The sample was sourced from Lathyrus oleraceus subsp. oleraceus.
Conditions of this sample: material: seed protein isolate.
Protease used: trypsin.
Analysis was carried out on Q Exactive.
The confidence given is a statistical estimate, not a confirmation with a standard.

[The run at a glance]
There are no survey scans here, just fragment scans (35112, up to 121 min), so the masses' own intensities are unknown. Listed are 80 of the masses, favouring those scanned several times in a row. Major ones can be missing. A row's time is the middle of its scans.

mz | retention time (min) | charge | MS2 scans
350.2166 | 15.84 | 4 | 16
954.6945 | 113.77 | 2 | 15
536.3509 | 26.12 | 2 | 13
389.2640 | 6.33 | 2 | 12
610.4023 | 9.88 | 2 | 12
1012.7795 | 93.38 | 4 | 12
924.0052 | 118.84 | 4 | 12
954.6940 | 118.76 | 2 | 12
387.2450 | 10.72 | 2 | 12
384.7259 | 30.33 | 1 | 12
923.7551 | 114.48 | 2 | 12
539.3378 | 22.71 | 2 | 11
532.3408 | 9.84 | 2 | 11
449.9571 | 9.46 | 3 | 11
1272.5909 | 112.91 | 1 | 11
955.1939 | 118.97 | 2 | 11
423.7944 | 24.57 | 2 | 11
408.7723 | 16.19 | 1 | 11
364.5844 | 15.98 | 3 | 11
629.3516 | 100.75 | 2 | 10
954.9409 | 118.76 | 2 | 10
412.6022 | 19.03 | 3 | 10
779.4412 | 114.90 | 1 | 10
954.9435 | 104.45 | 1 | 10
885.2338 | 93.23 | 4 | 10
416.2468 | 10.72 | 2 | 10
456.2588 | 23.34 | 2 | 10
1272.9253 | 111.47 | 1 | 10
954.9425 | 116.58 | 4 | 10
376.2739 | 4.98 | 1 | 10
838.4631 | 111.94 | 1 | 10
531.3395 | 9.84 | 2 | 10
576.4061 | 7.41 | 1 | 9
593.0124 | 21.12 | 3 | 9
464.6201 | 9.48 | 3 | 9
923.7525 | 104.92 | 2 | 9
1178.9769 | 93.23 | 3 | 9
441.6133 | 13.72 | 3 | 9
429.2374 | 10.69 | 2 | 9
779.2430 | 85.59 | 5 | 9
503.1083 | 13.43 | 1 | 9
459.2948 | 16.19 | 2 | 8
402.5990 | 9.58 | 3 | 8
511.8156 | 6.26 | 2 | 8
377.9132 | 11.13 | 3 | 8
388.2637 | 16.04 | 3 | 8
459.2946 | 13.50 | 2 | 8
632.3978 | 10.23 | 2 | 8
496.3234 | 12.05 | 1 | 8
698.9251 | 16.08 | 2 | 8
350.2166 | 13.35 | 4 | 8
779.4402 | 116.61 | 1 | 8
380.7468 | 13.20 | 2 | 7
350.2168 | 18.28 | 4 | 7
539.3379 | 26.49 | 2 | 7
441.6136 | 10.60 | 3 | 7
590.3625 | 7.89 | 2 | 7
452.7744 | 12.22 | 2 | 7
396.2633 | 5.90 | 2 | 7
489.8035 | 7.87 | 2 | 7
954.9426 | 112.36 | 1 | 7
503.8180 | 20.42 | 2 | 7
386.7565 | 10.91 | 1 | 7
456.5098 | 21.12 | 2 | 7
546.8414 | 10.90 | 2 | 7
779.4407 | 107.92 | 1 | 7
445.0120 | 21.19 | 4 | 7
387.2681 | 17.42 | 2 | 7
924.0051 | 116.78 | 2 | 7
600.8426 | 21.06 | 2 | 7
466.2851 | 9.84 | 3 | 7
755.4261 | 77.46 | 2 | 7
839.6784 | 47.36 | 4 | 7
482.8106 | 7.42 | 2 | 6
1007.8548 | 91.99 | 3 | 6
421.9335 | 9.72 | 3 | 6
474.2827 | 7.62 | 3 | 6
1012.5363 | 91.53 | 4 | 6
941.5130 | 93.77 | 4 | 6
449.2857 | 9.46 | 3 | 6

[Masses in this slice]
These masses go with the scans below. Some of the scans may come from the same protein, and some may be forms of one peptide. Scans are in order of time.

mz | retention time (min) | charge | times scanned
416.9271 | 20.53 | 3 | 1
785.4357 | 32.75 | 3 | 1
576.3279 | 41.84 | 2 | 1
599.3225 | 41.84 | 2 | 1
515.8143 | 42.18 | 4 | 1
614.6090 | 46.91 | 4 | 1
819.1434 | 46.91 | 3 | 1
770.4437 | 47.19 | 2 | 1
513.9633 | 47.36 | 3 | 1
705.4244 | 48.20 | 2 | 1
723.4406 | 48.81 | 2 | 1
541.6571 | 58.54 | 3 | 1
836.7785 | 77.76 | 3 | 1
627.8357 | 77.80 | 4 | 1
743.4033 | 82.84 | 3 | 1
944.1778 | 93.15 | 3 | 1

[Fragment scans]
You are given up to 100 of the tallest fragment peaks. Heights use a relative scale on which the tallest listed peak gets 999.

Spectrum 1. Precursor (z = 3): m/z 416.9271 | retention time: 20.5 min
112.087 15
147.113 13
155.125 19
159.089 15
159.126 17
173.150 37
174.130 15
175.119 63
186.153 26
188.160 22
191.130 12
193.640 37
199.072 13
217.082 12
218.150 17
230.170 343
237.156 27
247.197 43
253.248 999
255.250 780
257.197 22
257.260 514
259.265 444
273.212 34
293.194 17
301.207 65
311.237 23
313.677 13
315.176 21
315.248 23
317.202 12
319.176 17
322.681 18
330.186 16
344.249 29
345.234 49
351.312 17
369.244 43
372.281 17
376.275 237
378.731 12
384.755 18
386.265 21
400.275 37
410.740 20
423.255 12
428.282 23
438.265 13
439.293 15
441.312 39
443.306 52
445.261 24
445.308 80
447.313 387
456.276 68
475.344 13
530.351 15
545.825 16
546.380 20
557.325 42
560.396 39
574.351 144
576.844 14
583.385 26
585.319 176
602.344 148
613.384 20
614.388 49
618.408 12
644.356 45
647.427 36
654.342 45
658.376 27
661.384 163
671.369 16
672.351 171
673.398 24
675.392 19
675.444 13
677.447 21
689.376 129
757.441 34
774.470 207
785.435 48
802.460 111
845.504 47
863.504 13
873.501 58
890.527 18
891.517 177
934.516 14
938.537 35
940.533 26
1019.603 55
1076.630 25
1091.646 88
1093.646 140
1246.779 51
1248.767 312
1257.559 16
Candidate: [TMT6plex]-RSESLAK[TMT6plex] (0.99)
From: 40S ribosomal protein S6 (KIW84_034708, A0A9D4Y464)
Ion assignments: 112.09 is imm. R-NH3 | 193.64 is b1++ | 230.17 is intact tag | 237.16 is b2++ | 376.28 is y1 | 445.31 is a2 | 447.31 is y2 | 456.28 is b2-NH3 | 560.40 is y3 | 574.35 is a3 | 585.32 is b3-NH3 | 602.34 is b3 | 647.43 is y4 | 661.38 is a4 | 671.37 is b4-H2O | 672.35 is b4-NH3 | 689.38 is b4 | 774.47 is a5 | 785.44 is b5-NH3 | 802.46 is b5 | 845.50 is a6 | 863.50 is y6 | 873.50 is b6 | 1248.77 is parent

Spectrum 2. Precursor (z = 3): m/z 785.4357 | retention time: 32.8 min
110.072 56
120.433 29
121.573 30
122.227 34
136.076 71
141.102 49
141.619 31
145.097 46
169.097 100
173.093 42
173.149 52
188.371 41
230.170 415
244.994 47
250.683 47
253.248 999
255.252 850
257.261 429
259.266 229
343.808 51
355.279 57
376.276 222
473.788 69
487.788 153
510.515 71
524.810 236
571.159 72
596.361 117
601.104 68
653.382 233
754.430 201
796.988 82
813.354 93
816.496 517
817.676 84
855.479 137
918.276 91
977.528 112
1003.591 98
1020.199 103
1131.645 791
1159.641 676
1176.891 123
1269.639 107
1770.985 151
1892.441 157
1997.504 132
Candidate: [TMT6plex]-K[TMT6plex]NDASGQPATATTGGYK[TMT6plex] (0.99)
From: Nicalin (KIW84_074386, A0A9D4VR49)
Ion assignments: 136.08 is imm. Y | 230.17 is intact tag | 376.28 is y1 | 487.79 is b5++ | 596.36 is y3 | 653.38 is y4 | 754.43 is y5 | 816.50 is b3 | 855.48 is y6 | 1159.64 is b7

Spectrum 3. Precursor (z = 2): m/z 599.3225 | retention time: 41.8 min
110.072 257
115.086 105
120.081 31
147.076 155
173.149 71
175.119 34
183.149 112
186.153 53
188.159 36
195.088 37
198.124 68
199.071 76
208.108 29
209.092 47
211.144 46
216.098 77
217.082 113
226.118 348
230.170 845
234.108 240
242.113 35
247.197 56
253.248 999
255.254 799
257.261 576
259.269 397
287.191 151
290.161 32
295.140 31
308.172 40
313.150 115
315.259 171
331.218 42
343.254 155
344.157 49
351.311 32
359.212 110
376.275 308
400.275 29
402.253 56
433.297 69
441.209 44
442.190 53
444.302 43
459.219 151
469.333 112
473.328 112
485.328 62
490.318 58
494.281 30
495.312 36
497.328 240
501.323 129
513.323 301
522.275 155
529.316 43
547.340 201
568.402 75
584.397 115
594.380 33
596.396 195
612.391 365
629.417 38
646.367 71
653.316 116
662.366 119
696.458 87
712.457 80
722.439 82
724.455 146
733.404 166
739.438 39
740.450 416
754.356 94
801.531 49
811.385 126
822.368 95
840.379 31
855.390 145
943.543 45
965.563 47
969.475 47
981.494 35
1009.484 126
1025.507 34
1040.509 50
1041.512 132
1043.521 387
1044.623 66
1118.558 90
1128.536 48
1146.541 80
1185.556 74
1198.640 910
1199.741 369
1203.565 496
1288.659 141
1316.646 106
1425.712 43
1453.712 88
Candidate: [+229.1629]-ITGGC[+45.9877]DK[+229.1629] (0.90)
From: 40S ribosomal protein S6 (KIW84_034708, A0A9D4Y464)
Ion assignments: 230.17 is intact tag | 315.26 is a1 | 343.25 is b1 | 376.28 is y1 | 444.30 is b2 | 473.33 is a3 | 501.32 is b3 | 822.37 is b6 | 855.39 is y6

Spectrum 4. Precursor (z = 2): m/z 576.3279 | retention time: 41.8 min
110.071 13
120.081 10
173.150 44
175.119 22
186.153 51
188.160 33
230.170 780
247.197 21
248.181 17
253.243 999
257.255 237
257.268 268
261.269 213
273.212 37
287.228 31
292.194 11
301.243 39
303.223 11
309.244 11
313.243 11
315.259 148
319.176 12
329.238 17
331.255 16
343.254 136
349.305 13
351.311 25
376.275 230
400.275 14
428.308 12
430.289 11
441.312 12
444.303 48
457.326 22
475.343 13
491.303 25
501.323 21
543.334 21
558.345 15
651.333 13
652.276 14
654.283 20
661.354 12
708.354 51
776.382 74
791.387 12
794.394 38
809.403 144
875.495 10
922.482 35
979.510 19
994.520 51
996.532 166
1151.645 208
Relative to scan 3, the neutral mass is about 45.99 Da lighter. Recurring here: scan 3's b1, b2, b3 and y1. Shifted by that mass: scan 3's b6 to 776.38, y6 to 809.40.
Candidate: [+229.1629]-ITGGCDK[+229.1629] (0.85); alternatively none of these (0.15)
From: 40S ribosomal protein S6 (KIW84_034708, A0A9D4Y464)
Ion assignments: 230.17 is intact tag | 315.26 is a1 | 343.25 is b1 | 376.28 is y1 | 444.30 is b2 | 491.30 is y2 | 501.32 is b3 | 558.35 is b4 | 651.33 is y4 | 661.35 is b5 | 708.35 is y5 | 776.38 is b6 | 791.39 is y6-H2O | 809.40 is y6 | 1151.65 is parent

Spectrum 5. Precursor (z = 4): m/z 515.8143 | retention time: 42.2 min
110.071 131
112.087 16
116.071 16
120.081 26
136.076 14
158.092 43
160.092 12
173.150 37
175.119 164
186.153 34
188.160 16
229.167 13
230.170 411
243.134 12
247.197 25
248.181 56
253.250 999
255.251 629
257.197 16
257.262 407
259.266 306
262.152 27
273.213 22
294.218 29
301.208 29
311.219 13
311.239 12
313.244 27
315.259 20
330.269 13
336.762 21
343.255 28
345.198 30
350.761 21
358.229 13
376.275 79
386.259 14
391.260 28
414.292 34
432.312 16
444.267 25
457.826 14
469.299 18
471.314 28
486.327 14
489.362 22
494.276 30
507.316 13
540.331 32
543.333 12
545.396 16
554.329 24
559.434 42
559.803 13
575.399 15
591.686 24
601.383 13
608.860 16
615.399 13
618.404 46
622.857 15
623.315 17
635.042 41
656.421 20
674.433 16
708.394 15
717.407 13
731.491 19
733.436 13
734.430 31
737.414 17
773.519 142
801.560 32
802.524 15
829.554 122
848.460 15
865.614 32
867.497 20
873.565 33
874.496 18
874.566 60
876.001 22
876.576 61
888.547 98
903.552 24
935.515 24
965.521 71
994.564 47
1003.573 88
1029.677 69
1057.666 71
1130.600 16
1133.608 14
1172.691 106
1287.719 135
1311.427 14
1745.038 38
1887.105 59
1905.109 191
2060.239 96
Candidate: [TMT6plex]-K[TMT6plex]LEIDDDQK[TMT6plex]LR (0.99)
From: 40S ribosomal protein S6 (KIW84_034708, A0A9D4Y464)
Ion assignments: 112.09 is imm. R-NH3 | 158.09 is y1-NH3 | 175.12 is y1 | 230.17 is intact tag | 294.22 is b1++ | 350.76 is b2++ | 559.43 is a1 | 559.80 is y7++ | 591.69 is b9+++ | 708.39 is b8++ | 737.41 is y10++ | 773.52 is y4 | 801.56 is a3 | 829.55 is b3 | 888.55 is y5 | 1003.57 is y6 | 1029.68 is a5 | 1057.67 is b5 | 1172.69 is b6 | 1287.72 is b7 | 2060.24 is parent

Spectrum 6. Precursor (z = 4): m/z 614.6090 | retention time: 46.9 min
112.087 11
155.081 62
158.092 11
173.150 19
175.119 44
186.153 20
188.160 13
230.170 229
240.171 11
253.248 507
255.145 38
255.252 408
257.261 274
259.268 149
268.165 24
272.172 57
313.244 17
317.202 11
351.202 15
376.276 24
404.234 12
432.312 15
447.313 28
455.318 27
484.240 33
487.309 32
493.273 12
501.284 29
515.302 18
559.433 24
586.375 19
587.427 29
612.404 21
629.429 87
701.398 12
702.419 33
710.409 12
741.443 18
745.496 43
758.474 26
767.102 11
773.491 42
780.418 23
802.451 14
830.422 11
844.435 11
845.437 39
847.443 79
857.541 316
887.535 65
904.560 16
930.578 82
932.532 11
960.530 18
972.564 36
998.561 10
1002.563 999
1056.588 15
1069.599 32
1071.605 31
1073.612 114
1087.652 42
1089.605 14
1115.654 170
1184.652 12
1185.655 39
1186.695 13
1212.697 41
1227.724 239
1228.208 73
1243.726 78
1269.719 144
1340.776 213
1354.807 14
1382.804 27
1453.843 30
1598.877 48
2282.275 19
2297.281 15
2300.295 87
Candidate: [TMT6plex]-K[TMT6plex]GENDLPGLTDVEK[TMT6plex]PR (0.99)
From: 40S ribosomal protein S6 (KIW84_034708, A0A9D4Y464)
Ion assignments: 112.09 is imm. R-NH3 | 155.08 is internal-PG | 158.09 is y1-NH3 | 175.12 is y1 | 230.17 is intact tag | 255.15 is y2-NH3 | 268.17 is internal-LPG | 272.17 is y2 | 455.32 is internal-K[TMT6plex]P | 484.24 is internal-PGLTD | 487.31 is internal-EK[TMT6plex] | 493.27 is b5-NH3++ | 559.43 is a1 | 586.38 is internal-VEK[TMT6plex] | 587.43 is b1 | 612.40 is y3-NH3 | 629.43 is y3 | 701.40 is internal-DVEK[TMT6plex] | 741.44 is y4-NH3 | 745.50 is a3 | 758.47 is y4 | 773.49 is b3 | 857.54 is y5 | 887.54 is b4 | 972.56 is y6 | 1002.56 is b5 | 1056.59 is y7-NH3 | 1073.61 is y7 | 1087.65 is a6 | 1115.65 is b6 | 1186.70 is y8 | 1212.70 is b7 | 1228.21 is parent++ | 1243.73 is y9 | 1269.72 is b8 | 1340.78 is y10 | 1354.81 is a9 | 1382.80 is b9 | 1598.88 is b11

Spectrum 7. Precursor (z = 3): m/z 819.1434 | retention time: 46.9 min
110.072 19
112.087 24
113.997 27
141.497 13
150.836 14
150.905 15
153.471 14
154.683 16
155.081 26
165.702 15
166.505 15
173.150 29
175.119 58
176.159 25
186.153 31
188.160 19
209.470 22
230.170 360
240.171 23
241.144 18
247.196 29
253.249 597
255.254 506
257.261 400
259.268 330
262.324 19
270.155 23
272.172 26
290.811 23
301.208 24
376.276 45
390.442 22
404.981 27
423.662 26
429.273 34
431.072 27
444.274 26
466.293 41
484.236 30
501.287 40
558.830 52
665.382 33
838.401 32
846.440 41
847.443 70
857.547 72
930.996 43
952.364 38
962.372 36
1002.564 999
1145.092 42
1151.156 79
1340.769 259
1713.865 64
Same neutral mass as scan 6, in a different charge state and at about the same time. Shared peaks include that scan's b5, y1, y2, y5 and y10.
Candidate: [TMT6plex]-K[TMT6plex]GENDLPGLTDVEK[TMT6plex]PR (0.90)
From: 40S ribosomal protein S6 (KIW84_034708, A0A9D4Y464)
Ion assignments: 112.09 is imm. R-NH3 | 175.12 is y1 | 230.17 is intact tag | 272.17 is y2 | 429.27 is y5++ | 444.27 is b4++ | 857.55 is y5 | 1002.56 is b5 | 1340.77 is y10

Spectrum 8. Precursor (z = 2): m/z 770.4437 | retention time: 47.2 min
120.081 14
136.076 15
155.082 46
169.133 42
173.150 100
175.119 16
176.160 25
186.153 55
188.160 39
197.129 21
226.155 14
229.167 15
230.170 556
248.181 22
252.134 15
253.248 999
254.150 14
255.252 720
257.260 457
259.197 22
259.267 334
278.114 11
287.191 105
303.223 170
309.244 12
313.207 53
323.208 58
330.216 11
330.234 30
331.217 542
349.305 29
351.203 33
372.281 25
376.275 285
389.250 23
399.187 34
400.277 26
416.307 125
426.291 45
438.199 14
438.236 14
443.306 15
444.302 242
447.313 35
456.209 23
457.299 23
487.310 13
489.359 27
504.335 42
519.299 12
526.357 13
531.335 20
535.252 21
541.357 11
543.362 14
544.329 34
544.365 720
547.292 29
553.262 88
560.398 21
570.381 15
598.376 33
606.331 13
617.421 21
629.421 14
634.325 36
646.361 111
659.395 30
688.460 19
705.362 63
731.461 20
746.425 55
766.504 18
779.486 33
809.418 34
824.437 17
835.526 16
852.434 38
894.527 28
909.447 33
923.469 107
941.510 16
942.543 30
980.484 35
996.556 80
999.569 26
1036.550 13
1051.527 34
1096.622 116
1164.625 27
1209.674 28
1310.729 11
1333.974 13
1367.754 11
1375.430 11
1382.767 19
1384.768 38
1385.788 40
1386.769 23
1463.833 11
Candidate: [TMT6plex]-TSESAFGAAIK[TMT6plex] (0.95)
From: Protein transport protein Sec24-like At4g32640 (KIW84_066222, A0A9D4WF72)
Ion assignments: 120.08 is imm. F | 230.17 is intact tag | 303.22 is a1 | 331.22 is b1 | 376.28 is y1 | 489.36 is y2 | 519.30 is a3 | 543.36 is y3-NH3 | 547.29 is b3 | 560.40 is y3 | 606.33 is a4 | 634.33 is b4 | 688.46 is y5 | 705.36 is b5 | 824.44 is a6 | 835.53 is y6 | 852.43 is b6 | 909.45 is b7 | 980.48 is b8 | 1051.53 is b9 | 1164.63 is b10 | 1209.67 is y10
Likely interfering peptide: [TMT6plex]-TLPGPVSDPAK[TMT6plex], charge 2, m/z 770.46; its peaks: 444.30 is b2 | 447.31 is y2 | 541.36 is b3 | 544.37 is y3 | 598.38 is b4 | 659.40 is y4 | 746.43 is y5 | 942.54 is y7 | 996.56 is b8 | 999.57 is y8 | 1096.62 is y9

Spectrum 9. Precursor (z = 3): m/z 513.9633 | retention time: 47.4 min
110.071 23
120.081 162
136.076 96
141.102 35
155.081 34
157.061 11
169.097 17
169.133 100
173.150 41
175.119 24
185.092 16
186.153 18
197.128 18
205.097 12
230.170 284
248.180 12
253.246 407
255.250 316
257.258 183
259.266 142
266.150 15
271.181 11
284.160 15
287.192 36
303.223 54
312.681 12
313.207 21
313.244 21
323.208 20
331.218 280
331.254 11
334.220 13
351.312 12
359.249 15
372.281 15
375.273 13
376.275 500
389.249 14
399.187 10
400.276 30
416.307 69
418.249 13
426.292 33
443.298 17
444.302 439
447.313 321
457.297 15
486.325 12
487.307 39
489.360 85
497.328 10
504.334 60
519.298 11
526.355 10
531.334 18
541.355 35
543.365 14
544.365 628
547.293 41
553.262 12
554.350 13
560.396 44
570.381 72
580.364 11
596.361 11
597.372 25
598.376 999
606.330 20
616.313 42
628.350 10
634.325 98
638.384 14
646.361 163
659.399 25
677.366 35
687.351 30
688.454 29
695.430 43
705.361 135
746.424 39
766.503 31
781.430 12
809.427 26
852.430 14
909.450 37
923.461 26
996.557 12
The same neutral mass as scan 8, in a different charge state and at about the same time. Recurring here: that scan's b4, b5, b6, b7, y1, y2, y3 and y5.
Candidate: [TMT6plex]-TSESAFGAAIK[TMT6plex] (0.99)
From: Protein transport protein Sec24-like At4g32640 (KIW84_066222, A0A9D4WF72)
Ion assignments: 120.08 is imm. F | 230.17 is intact tag | 303.22 is a1 | 331.22 is b1 | 359.25 is y1-NH3 | 376.28 is y1 | 418.25 is b2 | 489.36 is y2 | 519.30 is a3 | 543.37 is y3-NH3 | 547.29 is b3 | 560.40 is y3 | 606.33 is a4 | 616.31 is b4-H2O | 634.33 is b4 | 677.37 is a5 | 687.35 is b5-H2O | 688.45 is y5 | 705.36 is b5 | 852.43 is b6 | 909.45 is b7
Likely interfering peptide: [TMT6plex]-TLPGPVSDPAK[TMT6plex], charge 3, m/z 513.98; its peaks: 444.30 is b2 | 447.31 is y2 | 541.36 is b3 | 544.37 is y3 | 598.38 is b4 | 695.43 is b5 | 746.42 is y5 | 996.56 is b8

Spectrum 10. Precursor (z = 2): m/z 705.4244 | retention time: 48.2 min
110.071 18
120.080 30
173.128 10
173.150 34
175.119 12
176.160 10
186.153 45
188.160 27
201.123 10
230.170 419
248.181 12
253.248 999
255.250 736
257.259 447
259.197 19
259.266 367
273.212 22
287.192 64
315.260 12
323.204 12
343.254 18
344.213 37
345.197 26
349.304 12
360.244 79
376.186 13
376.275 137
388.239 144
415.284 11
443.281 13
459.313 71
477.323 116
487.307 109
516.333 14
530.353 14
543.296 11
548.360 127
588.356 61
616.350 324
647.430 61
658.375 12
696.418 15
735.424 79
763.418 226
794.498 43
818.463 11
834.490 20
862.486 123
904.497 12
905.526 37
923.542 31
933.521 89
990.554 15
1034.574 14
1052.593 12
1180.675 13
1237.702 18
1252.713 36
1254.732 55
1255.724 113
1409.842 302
Candidate: [TMT6plex]-GTVEFVATK[TMT6plex] (0.99)
From: Protein transport protein Sec24-like At4g32640 (KIW84_066222, A0A9D4WF72)
Ion assignments: 120.08 is imm. F | 230.17 is intact tag | 259.20 is a1 | 287.19 is b1 | 360.24 is a2 | 376.19 is internal-VEF | 376.28 is y1 | 388.24 is b2 | 459.31 is a3 | 477.32 is y2 | 487.31 is b3 | 530.35 is y3-H2O | 548.36 is y3 | 588.36 is a4 | 616.35 is b4 | 647.43 is y4 | 696.42 is parent-H2O++ | 735.42 is a5 | 763.42 is b5 | 794.50 is y5 | 834.49 is a6 | 862.49 is b6 | 905.53 is y6-H2O | 923.54 is y6 | 933.52 is b7 | 1034.57 is b8 | 1409.84 is parent

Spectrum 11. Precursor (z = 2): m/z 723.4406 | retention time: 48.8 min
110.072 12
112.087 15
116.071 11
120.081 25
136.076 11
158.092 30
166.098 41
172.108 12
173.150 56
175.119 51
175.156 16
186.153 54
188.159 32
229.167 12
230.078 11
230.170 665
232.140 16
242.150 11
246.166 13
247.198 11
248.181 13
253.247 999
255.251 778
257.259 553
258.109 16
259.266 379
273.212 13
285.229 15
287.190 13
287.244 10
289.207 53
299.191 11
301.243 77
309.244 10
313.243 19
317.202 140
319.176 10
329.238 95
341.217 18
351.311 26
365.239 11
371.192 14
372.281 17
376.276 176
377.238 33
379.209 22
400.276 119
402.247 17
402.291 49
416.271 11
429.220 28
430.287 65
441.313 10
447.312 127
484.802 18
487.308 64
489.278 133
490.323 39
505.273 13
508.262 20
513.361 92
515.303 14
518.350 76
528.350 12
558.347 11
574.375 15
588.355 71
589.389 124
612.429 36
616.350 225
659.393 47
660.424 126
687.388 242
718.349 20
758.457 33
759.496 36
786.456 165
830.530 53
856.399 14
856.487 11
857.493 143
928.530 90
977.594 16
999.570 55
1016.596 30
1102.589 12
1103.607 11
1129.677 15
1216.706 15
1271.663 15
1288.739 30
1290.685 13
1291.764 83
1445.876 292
Candidate: [TMT6plex]-SLGEAVAAAAK[TMT6plex] (0.99)
From: Leucine aminopeptidase 1 (KIW84_010593, A0A9D4YLM9)
Ion assignments: 230.17 is intact tag | 242.15 is internal-AVA | 258.11 is internal-GEA | 289.21 is a1 | 317.20 is b1 | 371.19 is internal-LGEA | 376.28 is y1 | 402.29 is a2 | 430.29 is b2 | 447.31 is y2 | 487.31 is b3 | 518.35 is y3 | 588.36 is a4 | 589.39 is y4 | 616.35 is b4 | 659.39 is a5 | 660.42 is y5 | 687.39 is b5 | 758.46 is a6 | 759.50 is y6 | 786.46 is b6 | 830.53 is y7 | 857.49 is b7 | 928.53 is b8 | 999.57 is b9 | 1016.60 is y9 | 1129.68 is y10 | 1445.88 is parent

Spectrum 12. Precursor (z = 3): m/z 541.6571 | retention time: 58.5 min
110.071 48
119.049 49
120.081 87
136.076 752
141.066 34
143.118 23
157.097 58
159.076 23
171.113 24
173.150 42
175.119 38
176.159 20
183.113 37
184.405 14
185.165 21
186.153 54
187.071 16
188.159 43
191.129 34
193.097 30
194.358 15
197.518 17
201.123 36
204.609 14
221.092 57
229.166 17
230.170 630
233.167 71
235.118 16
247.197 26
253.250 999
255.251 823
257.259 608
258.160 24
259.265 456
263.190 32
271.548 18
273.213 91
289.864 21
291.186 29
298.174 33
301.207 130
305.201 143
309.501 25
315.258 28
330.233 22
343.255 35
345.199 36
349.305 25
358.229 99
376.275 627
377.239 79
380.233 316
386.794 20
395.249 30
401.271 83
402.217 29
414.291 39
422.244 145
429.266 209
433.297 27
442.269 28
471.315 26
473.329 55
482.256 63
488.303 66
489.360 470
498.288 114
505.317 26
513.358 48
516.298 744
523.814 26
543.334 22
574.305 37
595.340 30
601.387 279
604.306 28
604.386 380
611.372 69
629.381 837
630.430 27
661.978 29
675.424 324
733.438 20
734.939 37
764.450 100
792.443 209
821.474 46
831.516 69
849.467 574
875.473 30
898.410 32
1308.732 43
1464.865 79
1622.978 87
Candidate: [TMT6plex]-AGASLYGVADLK[TMT6plex] (0.99)
From: Peptidase S9 prolyl oligopeptidase catalytic domain-containing protein (KIW84_054972, A0A9D4WX24)
Ion assignments: 136.08 is imm. Y | 141.07 is internal-AS-H2O | 143.12 is internal-VA-CO | 157.10 is internal-GV | 159.08 is internal-AS | 171.11 is internal-VA | 183.11 is internal-SL-H2O | 187.07 is internal-AD | 193.10 is internal-YG-CO | 201.12 is internal-SL | 221.09 is internal-YG | 230.17 is intact tag | 273.21 is a1 | 301.21 is b1 | 330.23 is a2 | 358.23 is b2 | 376.28 is y1 | 401.27 is a3 | 429.27 is b3 | 488.30 is a4 | 489.36 is y2 | 498.29 is b4-H2O | 516.30 is b4 | 601.39 is a5 | 604.39 is y3 | 611.37 is b5-H2O | 629.38 is b5 | 675.42 is y4 | 764.45 is a6 | 792.44 is b6 | 821.47 is a7 | 831.52 is y6 | 849.47 is b7

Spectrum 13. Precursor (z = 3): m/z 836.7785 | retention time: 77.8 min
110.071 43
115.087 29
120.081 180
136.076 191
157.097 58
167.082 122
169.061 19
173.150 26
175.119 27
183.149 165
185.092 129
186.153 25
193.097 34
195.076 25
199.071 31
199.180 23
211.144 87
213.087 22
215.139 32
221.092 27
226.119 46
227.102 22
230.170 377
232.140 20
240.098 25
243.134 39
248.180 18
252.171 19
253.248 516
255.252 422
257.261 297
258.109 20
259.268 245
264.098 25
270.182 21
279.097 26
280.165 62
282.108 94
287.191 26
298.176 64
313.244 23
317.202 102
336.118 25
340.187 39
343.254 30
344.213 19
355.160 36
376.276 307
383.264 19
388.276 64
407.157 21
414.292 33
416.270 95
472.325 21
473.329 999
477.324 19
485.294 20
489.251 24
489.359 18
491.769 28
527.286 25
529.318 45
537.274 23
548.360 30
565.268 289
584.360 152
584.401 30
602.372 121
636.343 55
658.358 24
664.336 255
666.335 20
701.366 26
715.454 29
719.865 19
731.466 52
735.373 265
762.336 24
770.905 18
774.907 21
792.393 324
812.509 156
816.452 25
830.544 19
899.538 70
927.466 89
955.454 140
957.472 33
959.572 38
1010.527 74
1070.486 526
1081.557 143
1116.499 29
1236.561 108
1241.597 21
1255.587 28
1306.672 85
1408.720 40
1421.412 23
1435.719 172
Candidate: [+229.1629]-SVC[+45.9877]VAGYDPSIIESPIEPK[+229.1629] (0.90)
From: Peptidase S9 prolyl oligopeptidase catalytic domain-containing protein (KIW84_054972, A0A9D4WX24)
Ion assignments: 136.08 is imm. Y | 157.10 is internal-PS-CO | 167.08 is internal-PS-H2O | 183.15 is internal-PI-CO | 185.09 is internal-PS | 193.10 is internal-GY-CO | 211.14 is internal-PI | 213.09 is internal-DP | 215.14 is internal-IE-CO | 221.09 is internal-GY | 227.10 is internal-EP | 230.17 is intact tag | 243.13 is internal-IE | 279.10 is internal-YD | 280.17 is internal-PSI-H2O | 298.18 is internal-PSI | 317.20 is b1 | 336.12 is internal-GYD | 340.19 is internal-PIE | 376.28 is y1 | 388.28 is a2 | 407.16 is internal-AGYD | 416.27 is b2 | 473.33 is y2 | 537.27 is a3 | 565.27 is b3 | 584.36 is y3-H2O | 602.37 is y3 | 636.34 is a4 | 664.34 is b4 | 715.45 is y4 | 735.37 is b5 | 792.39 is b6 | 812.51 is y5 | 899.54 is y6 | 927.47 is a7 | 955.45 is b7 | 1070.49 is b8 | 1236.56 is b10-H2O

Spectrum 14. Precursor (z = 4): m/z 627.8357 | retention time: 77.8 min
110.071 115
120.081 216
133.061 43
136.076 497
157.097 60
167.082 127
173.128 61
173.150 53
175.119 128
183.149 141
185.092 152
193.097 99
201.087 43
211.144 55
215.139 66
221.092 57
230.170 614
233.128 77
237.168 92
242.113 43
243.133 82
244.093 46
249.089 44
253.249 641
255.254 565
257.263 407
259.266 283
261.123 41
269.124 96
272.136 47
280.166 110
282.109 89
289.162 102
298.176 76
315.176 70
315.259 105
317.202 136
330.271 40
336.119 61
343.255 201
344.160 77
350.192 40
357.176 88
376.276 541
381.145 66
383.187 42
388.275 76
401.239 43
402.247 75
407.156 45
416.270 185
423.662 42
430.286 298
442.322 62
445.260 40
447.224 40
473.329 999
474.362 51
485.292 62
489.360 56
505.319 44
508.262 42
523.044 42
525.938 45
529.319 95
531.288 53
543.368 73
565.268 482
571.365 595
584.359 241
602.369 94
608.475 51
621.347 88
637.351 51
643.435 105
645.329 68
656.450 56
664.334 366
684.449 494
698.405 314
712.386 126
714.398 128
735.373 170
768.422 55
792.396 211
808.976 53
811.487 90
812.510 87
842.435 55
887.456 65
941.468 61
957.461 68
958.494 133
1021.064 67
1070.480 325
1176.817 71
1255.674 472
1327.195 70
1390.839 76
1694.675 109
Same neutral mass as scan 13, in a different charge state and at about the same time. The peaks in common include scan 13's b4, b5, b6, b8, y1, y2, y3 and y5.
Candidate: [+229.1629]-SVC[+45.9877]VAGYDPSIIESPIEPK[+229.1629] (0.90)
From: Peptidase S9 prolyl oligopeptidase catalytic domain-containing protein (KIW84_054972, A0A9D4WX24)
Ion assignments: 136.08 is imm. Y | 230.17 is intact tag | 237.17 is y2++ | 280.17 is internal-PSI-H2O | 298.18 is internal-PSI | 317.20 is b1 | 336.12 is internal-GYD | 376.28 is y1 | 388.28 is a2 | 407.16 is internal-AGYD | 416.27 is b2 | 473.33 is y2 | 565.27 is b3 | 584.36 is y3-H2O | 602.37 is y3 | 664.33 is b4 | 735.37 is b5 | 768.42 is y12-H2O++ | 792.40 is b6 | 812.51 is y5 | 1070.48 is b8

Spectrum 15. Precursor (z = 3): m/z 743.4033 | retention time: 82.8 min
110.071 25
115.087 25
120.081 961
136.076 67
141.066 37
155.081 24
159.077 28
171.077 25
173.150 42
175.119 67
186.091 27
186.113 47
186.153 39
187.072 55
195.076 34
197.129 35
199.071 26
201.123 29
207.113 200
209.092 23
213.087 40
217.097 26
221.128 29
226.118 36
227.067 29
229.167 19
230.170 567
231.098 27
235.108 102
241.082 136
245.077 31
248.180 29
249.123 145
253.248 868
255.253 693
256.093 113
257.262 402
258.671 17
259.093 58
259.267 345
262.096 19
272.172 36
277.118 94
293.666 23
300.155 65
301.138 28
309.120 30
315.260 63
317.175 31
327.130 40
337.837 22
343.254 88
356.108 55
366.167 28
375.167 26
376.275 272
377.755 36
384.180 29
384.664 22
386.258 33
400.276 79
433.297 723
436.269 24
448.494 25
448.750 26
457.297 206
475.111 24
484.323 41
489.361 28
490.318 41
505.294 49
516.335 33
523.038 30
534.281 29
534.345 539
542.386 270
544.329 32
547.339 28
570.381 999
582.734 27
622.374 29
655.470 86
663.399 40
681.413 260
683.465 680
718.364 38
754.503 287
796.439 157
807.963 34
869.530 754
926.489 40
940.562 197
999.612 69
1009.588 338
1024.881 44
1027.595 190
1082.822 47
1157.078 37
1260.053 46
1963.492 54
Candidate: [TMT6plex]-LGGLLADASFEEDFTGK[TMT6plex] (0.99)
From: Leucine aminopeptidase 1 (KIW84_010593, A0A9D4YLM9)
Ion assignments: 120.08 is imm. F | 141.07 is internal-AS-H2O | 159.08 is internal-AS | 187.07 is internal-AD | 207.11 is internal-SF-CO | 217.10 is internal-SF-H2O | 221.13 is internal-FT-CO | 227.07 is internal-ED-H2O | 230.17 is intact tag | 231.10 is internal-EE-CO | 235.11 is internal-SF | 241.08 is internal-EE-H2O | 245.08 is internal-ED | 249.12 is internal-FT | 258.67 is y3-H2O++ | 259.09 is internal-EE | 277.12 is internal-FE | 300.16 is internal-LAD | 315.26 is a1 | 343.25 is b1 | 376.28 is y1 | 400.28 is b2 | 433.30 is y2 | 457.30 is b3 | 516.34 is y3-H2O | 534.35 is y3 | 542.39 is a4 | 570.38 is b4 | 655.47 is a5 | 663.40 is y4-H2O | 681.41 is y4 | 683.47 is b5 | 754.50 is b6 | 796.44 is y5 | 869.53 is b7 | 940.56 is b8 | 1009.59 is b9-H2O | 1027.60 is b9

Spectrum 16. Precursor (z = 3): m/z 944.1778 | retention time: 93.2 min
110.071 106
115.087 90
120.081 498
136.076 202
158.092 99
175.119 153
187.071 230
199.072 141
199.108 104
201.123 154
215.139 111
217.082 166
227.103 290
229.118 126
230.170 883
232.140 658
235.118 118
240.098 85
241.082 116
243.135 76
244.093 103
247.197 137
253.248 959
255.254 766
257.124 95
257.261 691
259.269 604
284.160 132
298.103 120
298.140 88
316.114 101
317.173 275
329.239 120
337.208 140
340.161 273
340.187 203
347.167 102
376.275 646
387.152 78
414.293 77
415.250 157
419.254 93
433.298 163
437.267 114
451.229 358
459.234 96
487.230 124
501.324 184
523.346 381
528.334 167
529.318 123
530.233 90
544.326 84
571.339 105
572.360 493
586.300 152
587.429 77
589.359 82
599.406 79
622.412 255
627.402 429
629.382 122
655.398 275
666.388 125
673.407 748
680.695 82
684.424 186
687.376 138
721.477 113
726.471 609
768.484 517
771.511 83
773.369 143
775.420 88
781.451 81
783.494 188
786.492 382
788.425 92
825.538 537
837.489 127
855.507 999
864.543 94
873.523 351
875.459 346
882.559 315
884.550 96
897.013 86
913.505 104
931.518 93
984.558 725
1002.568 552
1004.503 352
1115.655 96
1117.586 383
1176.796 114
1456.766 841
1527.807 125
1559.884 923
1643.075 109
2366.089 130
Candidate: [TMT6plex]-VTAATLSELSTAPELLESTGGLLDGR (0.99)
From: Nicalin (KIW84_074386, A0A9D4VR49)
Ion assignments: 158.09 is y1-NH3 | 175.12 is y1 | 230.17 is intact tag | 232.14 is y2 | 298.14 is internal-APE | 329.24 is b1 | 340.19 is internal-PEL | 347.17 is y3 | 501.32 is b3 | 572.36 is b4 | 655.40 is b5-H2O | 673.41 is b5 | 687.38 is y7 | 768.48 is b6-H2O | 786.49 is b6 | 788.43 is y8 | 855.51 is b7-H2O | 873.52 is b7 | 875.46 is y9 | 984.56 is b8-H2O | 1002.57 is b8 | 1004.50 is y10 | 1115.66 is b9 | 1117.59 is y11 | 1456.77 is y14 | 1527.81 is y15

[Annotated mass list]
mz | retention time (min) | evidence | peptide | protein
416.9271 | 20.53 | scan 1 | [TMT6plex]-RSESLAK[TMT6plex] | 40S ribosomal protein S6 (A0A9D4Y464)
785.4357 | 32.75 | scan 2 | [TMT6plex]-K[TMT6plex]NDASGQPATATTGGYK[TMT6plex] | Nicalin (A0A9D4VR49)
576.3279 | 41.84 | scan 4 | [+229.1629]-ITGGCDK[+229.1629] | 40S ribosomal protein S6 (A0A9D4Y464)
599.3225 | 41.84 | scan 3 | [+229.1629]-ITGGC[+45.9877]DK[+229.1629] | 40S ribosomal protein S6 (A0A9D4Y464)
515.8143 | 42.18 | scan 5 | [TMT6plex]-K[TMT6plex]LEIDDDQK[TMT6plex]LR | 40S ribosomal protein S6 (A0A9D4Y464)
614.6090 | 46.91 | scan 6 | [TMT6plex]-K[TMT6plex]GENDLPGLTDVEK[TMT6plex]PR | 40S ribosomal protein S6 (A0A9D4Y464)
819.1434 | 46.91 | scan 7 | [TMT6plex]-K[TMT6plex]GENDLPGLTDVEK[TMT6plex]PR | 40S ribosomal protein S6 (A0A9D4Y464)
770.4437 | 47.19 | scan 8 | [TMT6plex]-TSESAFGAAIK[TMT6plex] | Protein transport protein Sec24-like At4g32640 (A0A9D4WF72)
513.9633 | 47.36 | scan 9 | [TMT6plex]-TSESAFGAAIK[TMT6plex] | Protein transport protein Sec24-like At4g32640 (A0A9D4WF72)
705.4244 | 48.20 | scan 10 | [TMT6plex]-GTVEFVATK[TMT6plex] | Protein transport protein Sec24-like At4g32640 (A0A9D4WF72)
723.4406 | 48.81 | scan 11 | [TMT6plex]-SLGEAVAAAAK[TMT6plex] | Leucine aminopeptidase 1 (A0A9D4YLM9)
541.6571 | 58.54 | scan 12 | [TMT6plex]-AGASLYGVADLK[TMT6plex] | Peptidase S9 prolyl oligopeptidase catalytic domain-containing protein (A0A9D4WX24)
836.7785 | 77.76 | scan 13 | [+229.1629]-SVC[+45.9877]VAGYDPSIIESPIEPK[+229.1629] | Peptidase S9 prolyl oligopeptidase catalytic domain-containing protein (A0A9D4WX24)
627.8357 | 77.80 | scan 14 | [+229.1629]-SVC[+45.9877]VAGYDPSIIESPIEPK[+229.1629] | Peptidase S9 prolyl oligopeptidase catalytic domain-containing protein (A0A9D4WX24)
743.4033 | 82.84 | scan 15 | [TMT6plex]-LGGLLADASFEEDFTGK[TMT6plex] | Leucine aminopeptidase 1 (A0A9D4YLM9)
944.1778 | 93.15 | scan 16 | [TMT6plex]-VTAATLSELSTAPELLESTGGLLDGR | Nicalin (A0A9D4VR49)

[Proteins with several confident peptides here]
- Scans 1, 3, 4, 5, 6 and 7: 4 peptides of 40S ribosomal protein S6 (KIW84_034708, A0A9D4Y464). These scans cover residues 41-51, 78-84, 144-159 and 254-260 of its 275 residues.
- Scans 2 and 16: 2 peptides of Nicalin (KIW84_074386, A0A9D4VR49). These scans cover residues 171-187 and 379-404 of its 564 residues.
- Scans 8, 9 and 10: 2 peptides of Protein transport protein Sec24-like At4g32640 (KIW84_066222, A0A9D4WF72). These scans cover residues 478-486 and 603-613 of its 1084 residues.
- Scans 11 and 15: 2 peptides of Leucine aminopeptidase 1 (KIW84_010593, A0A9D4YLM9). These scans cover residues 116-132 and 167-177 of its 571 residues.
- Scans 12, 13 and 14: 2 peptides of Peptidase S9 prolyl oligopeptidase catalytic domain-containing protein (KIW84_054972, A0A9D4WX24). These scans cover residues 298-316 and 610-621 of its 743 residues.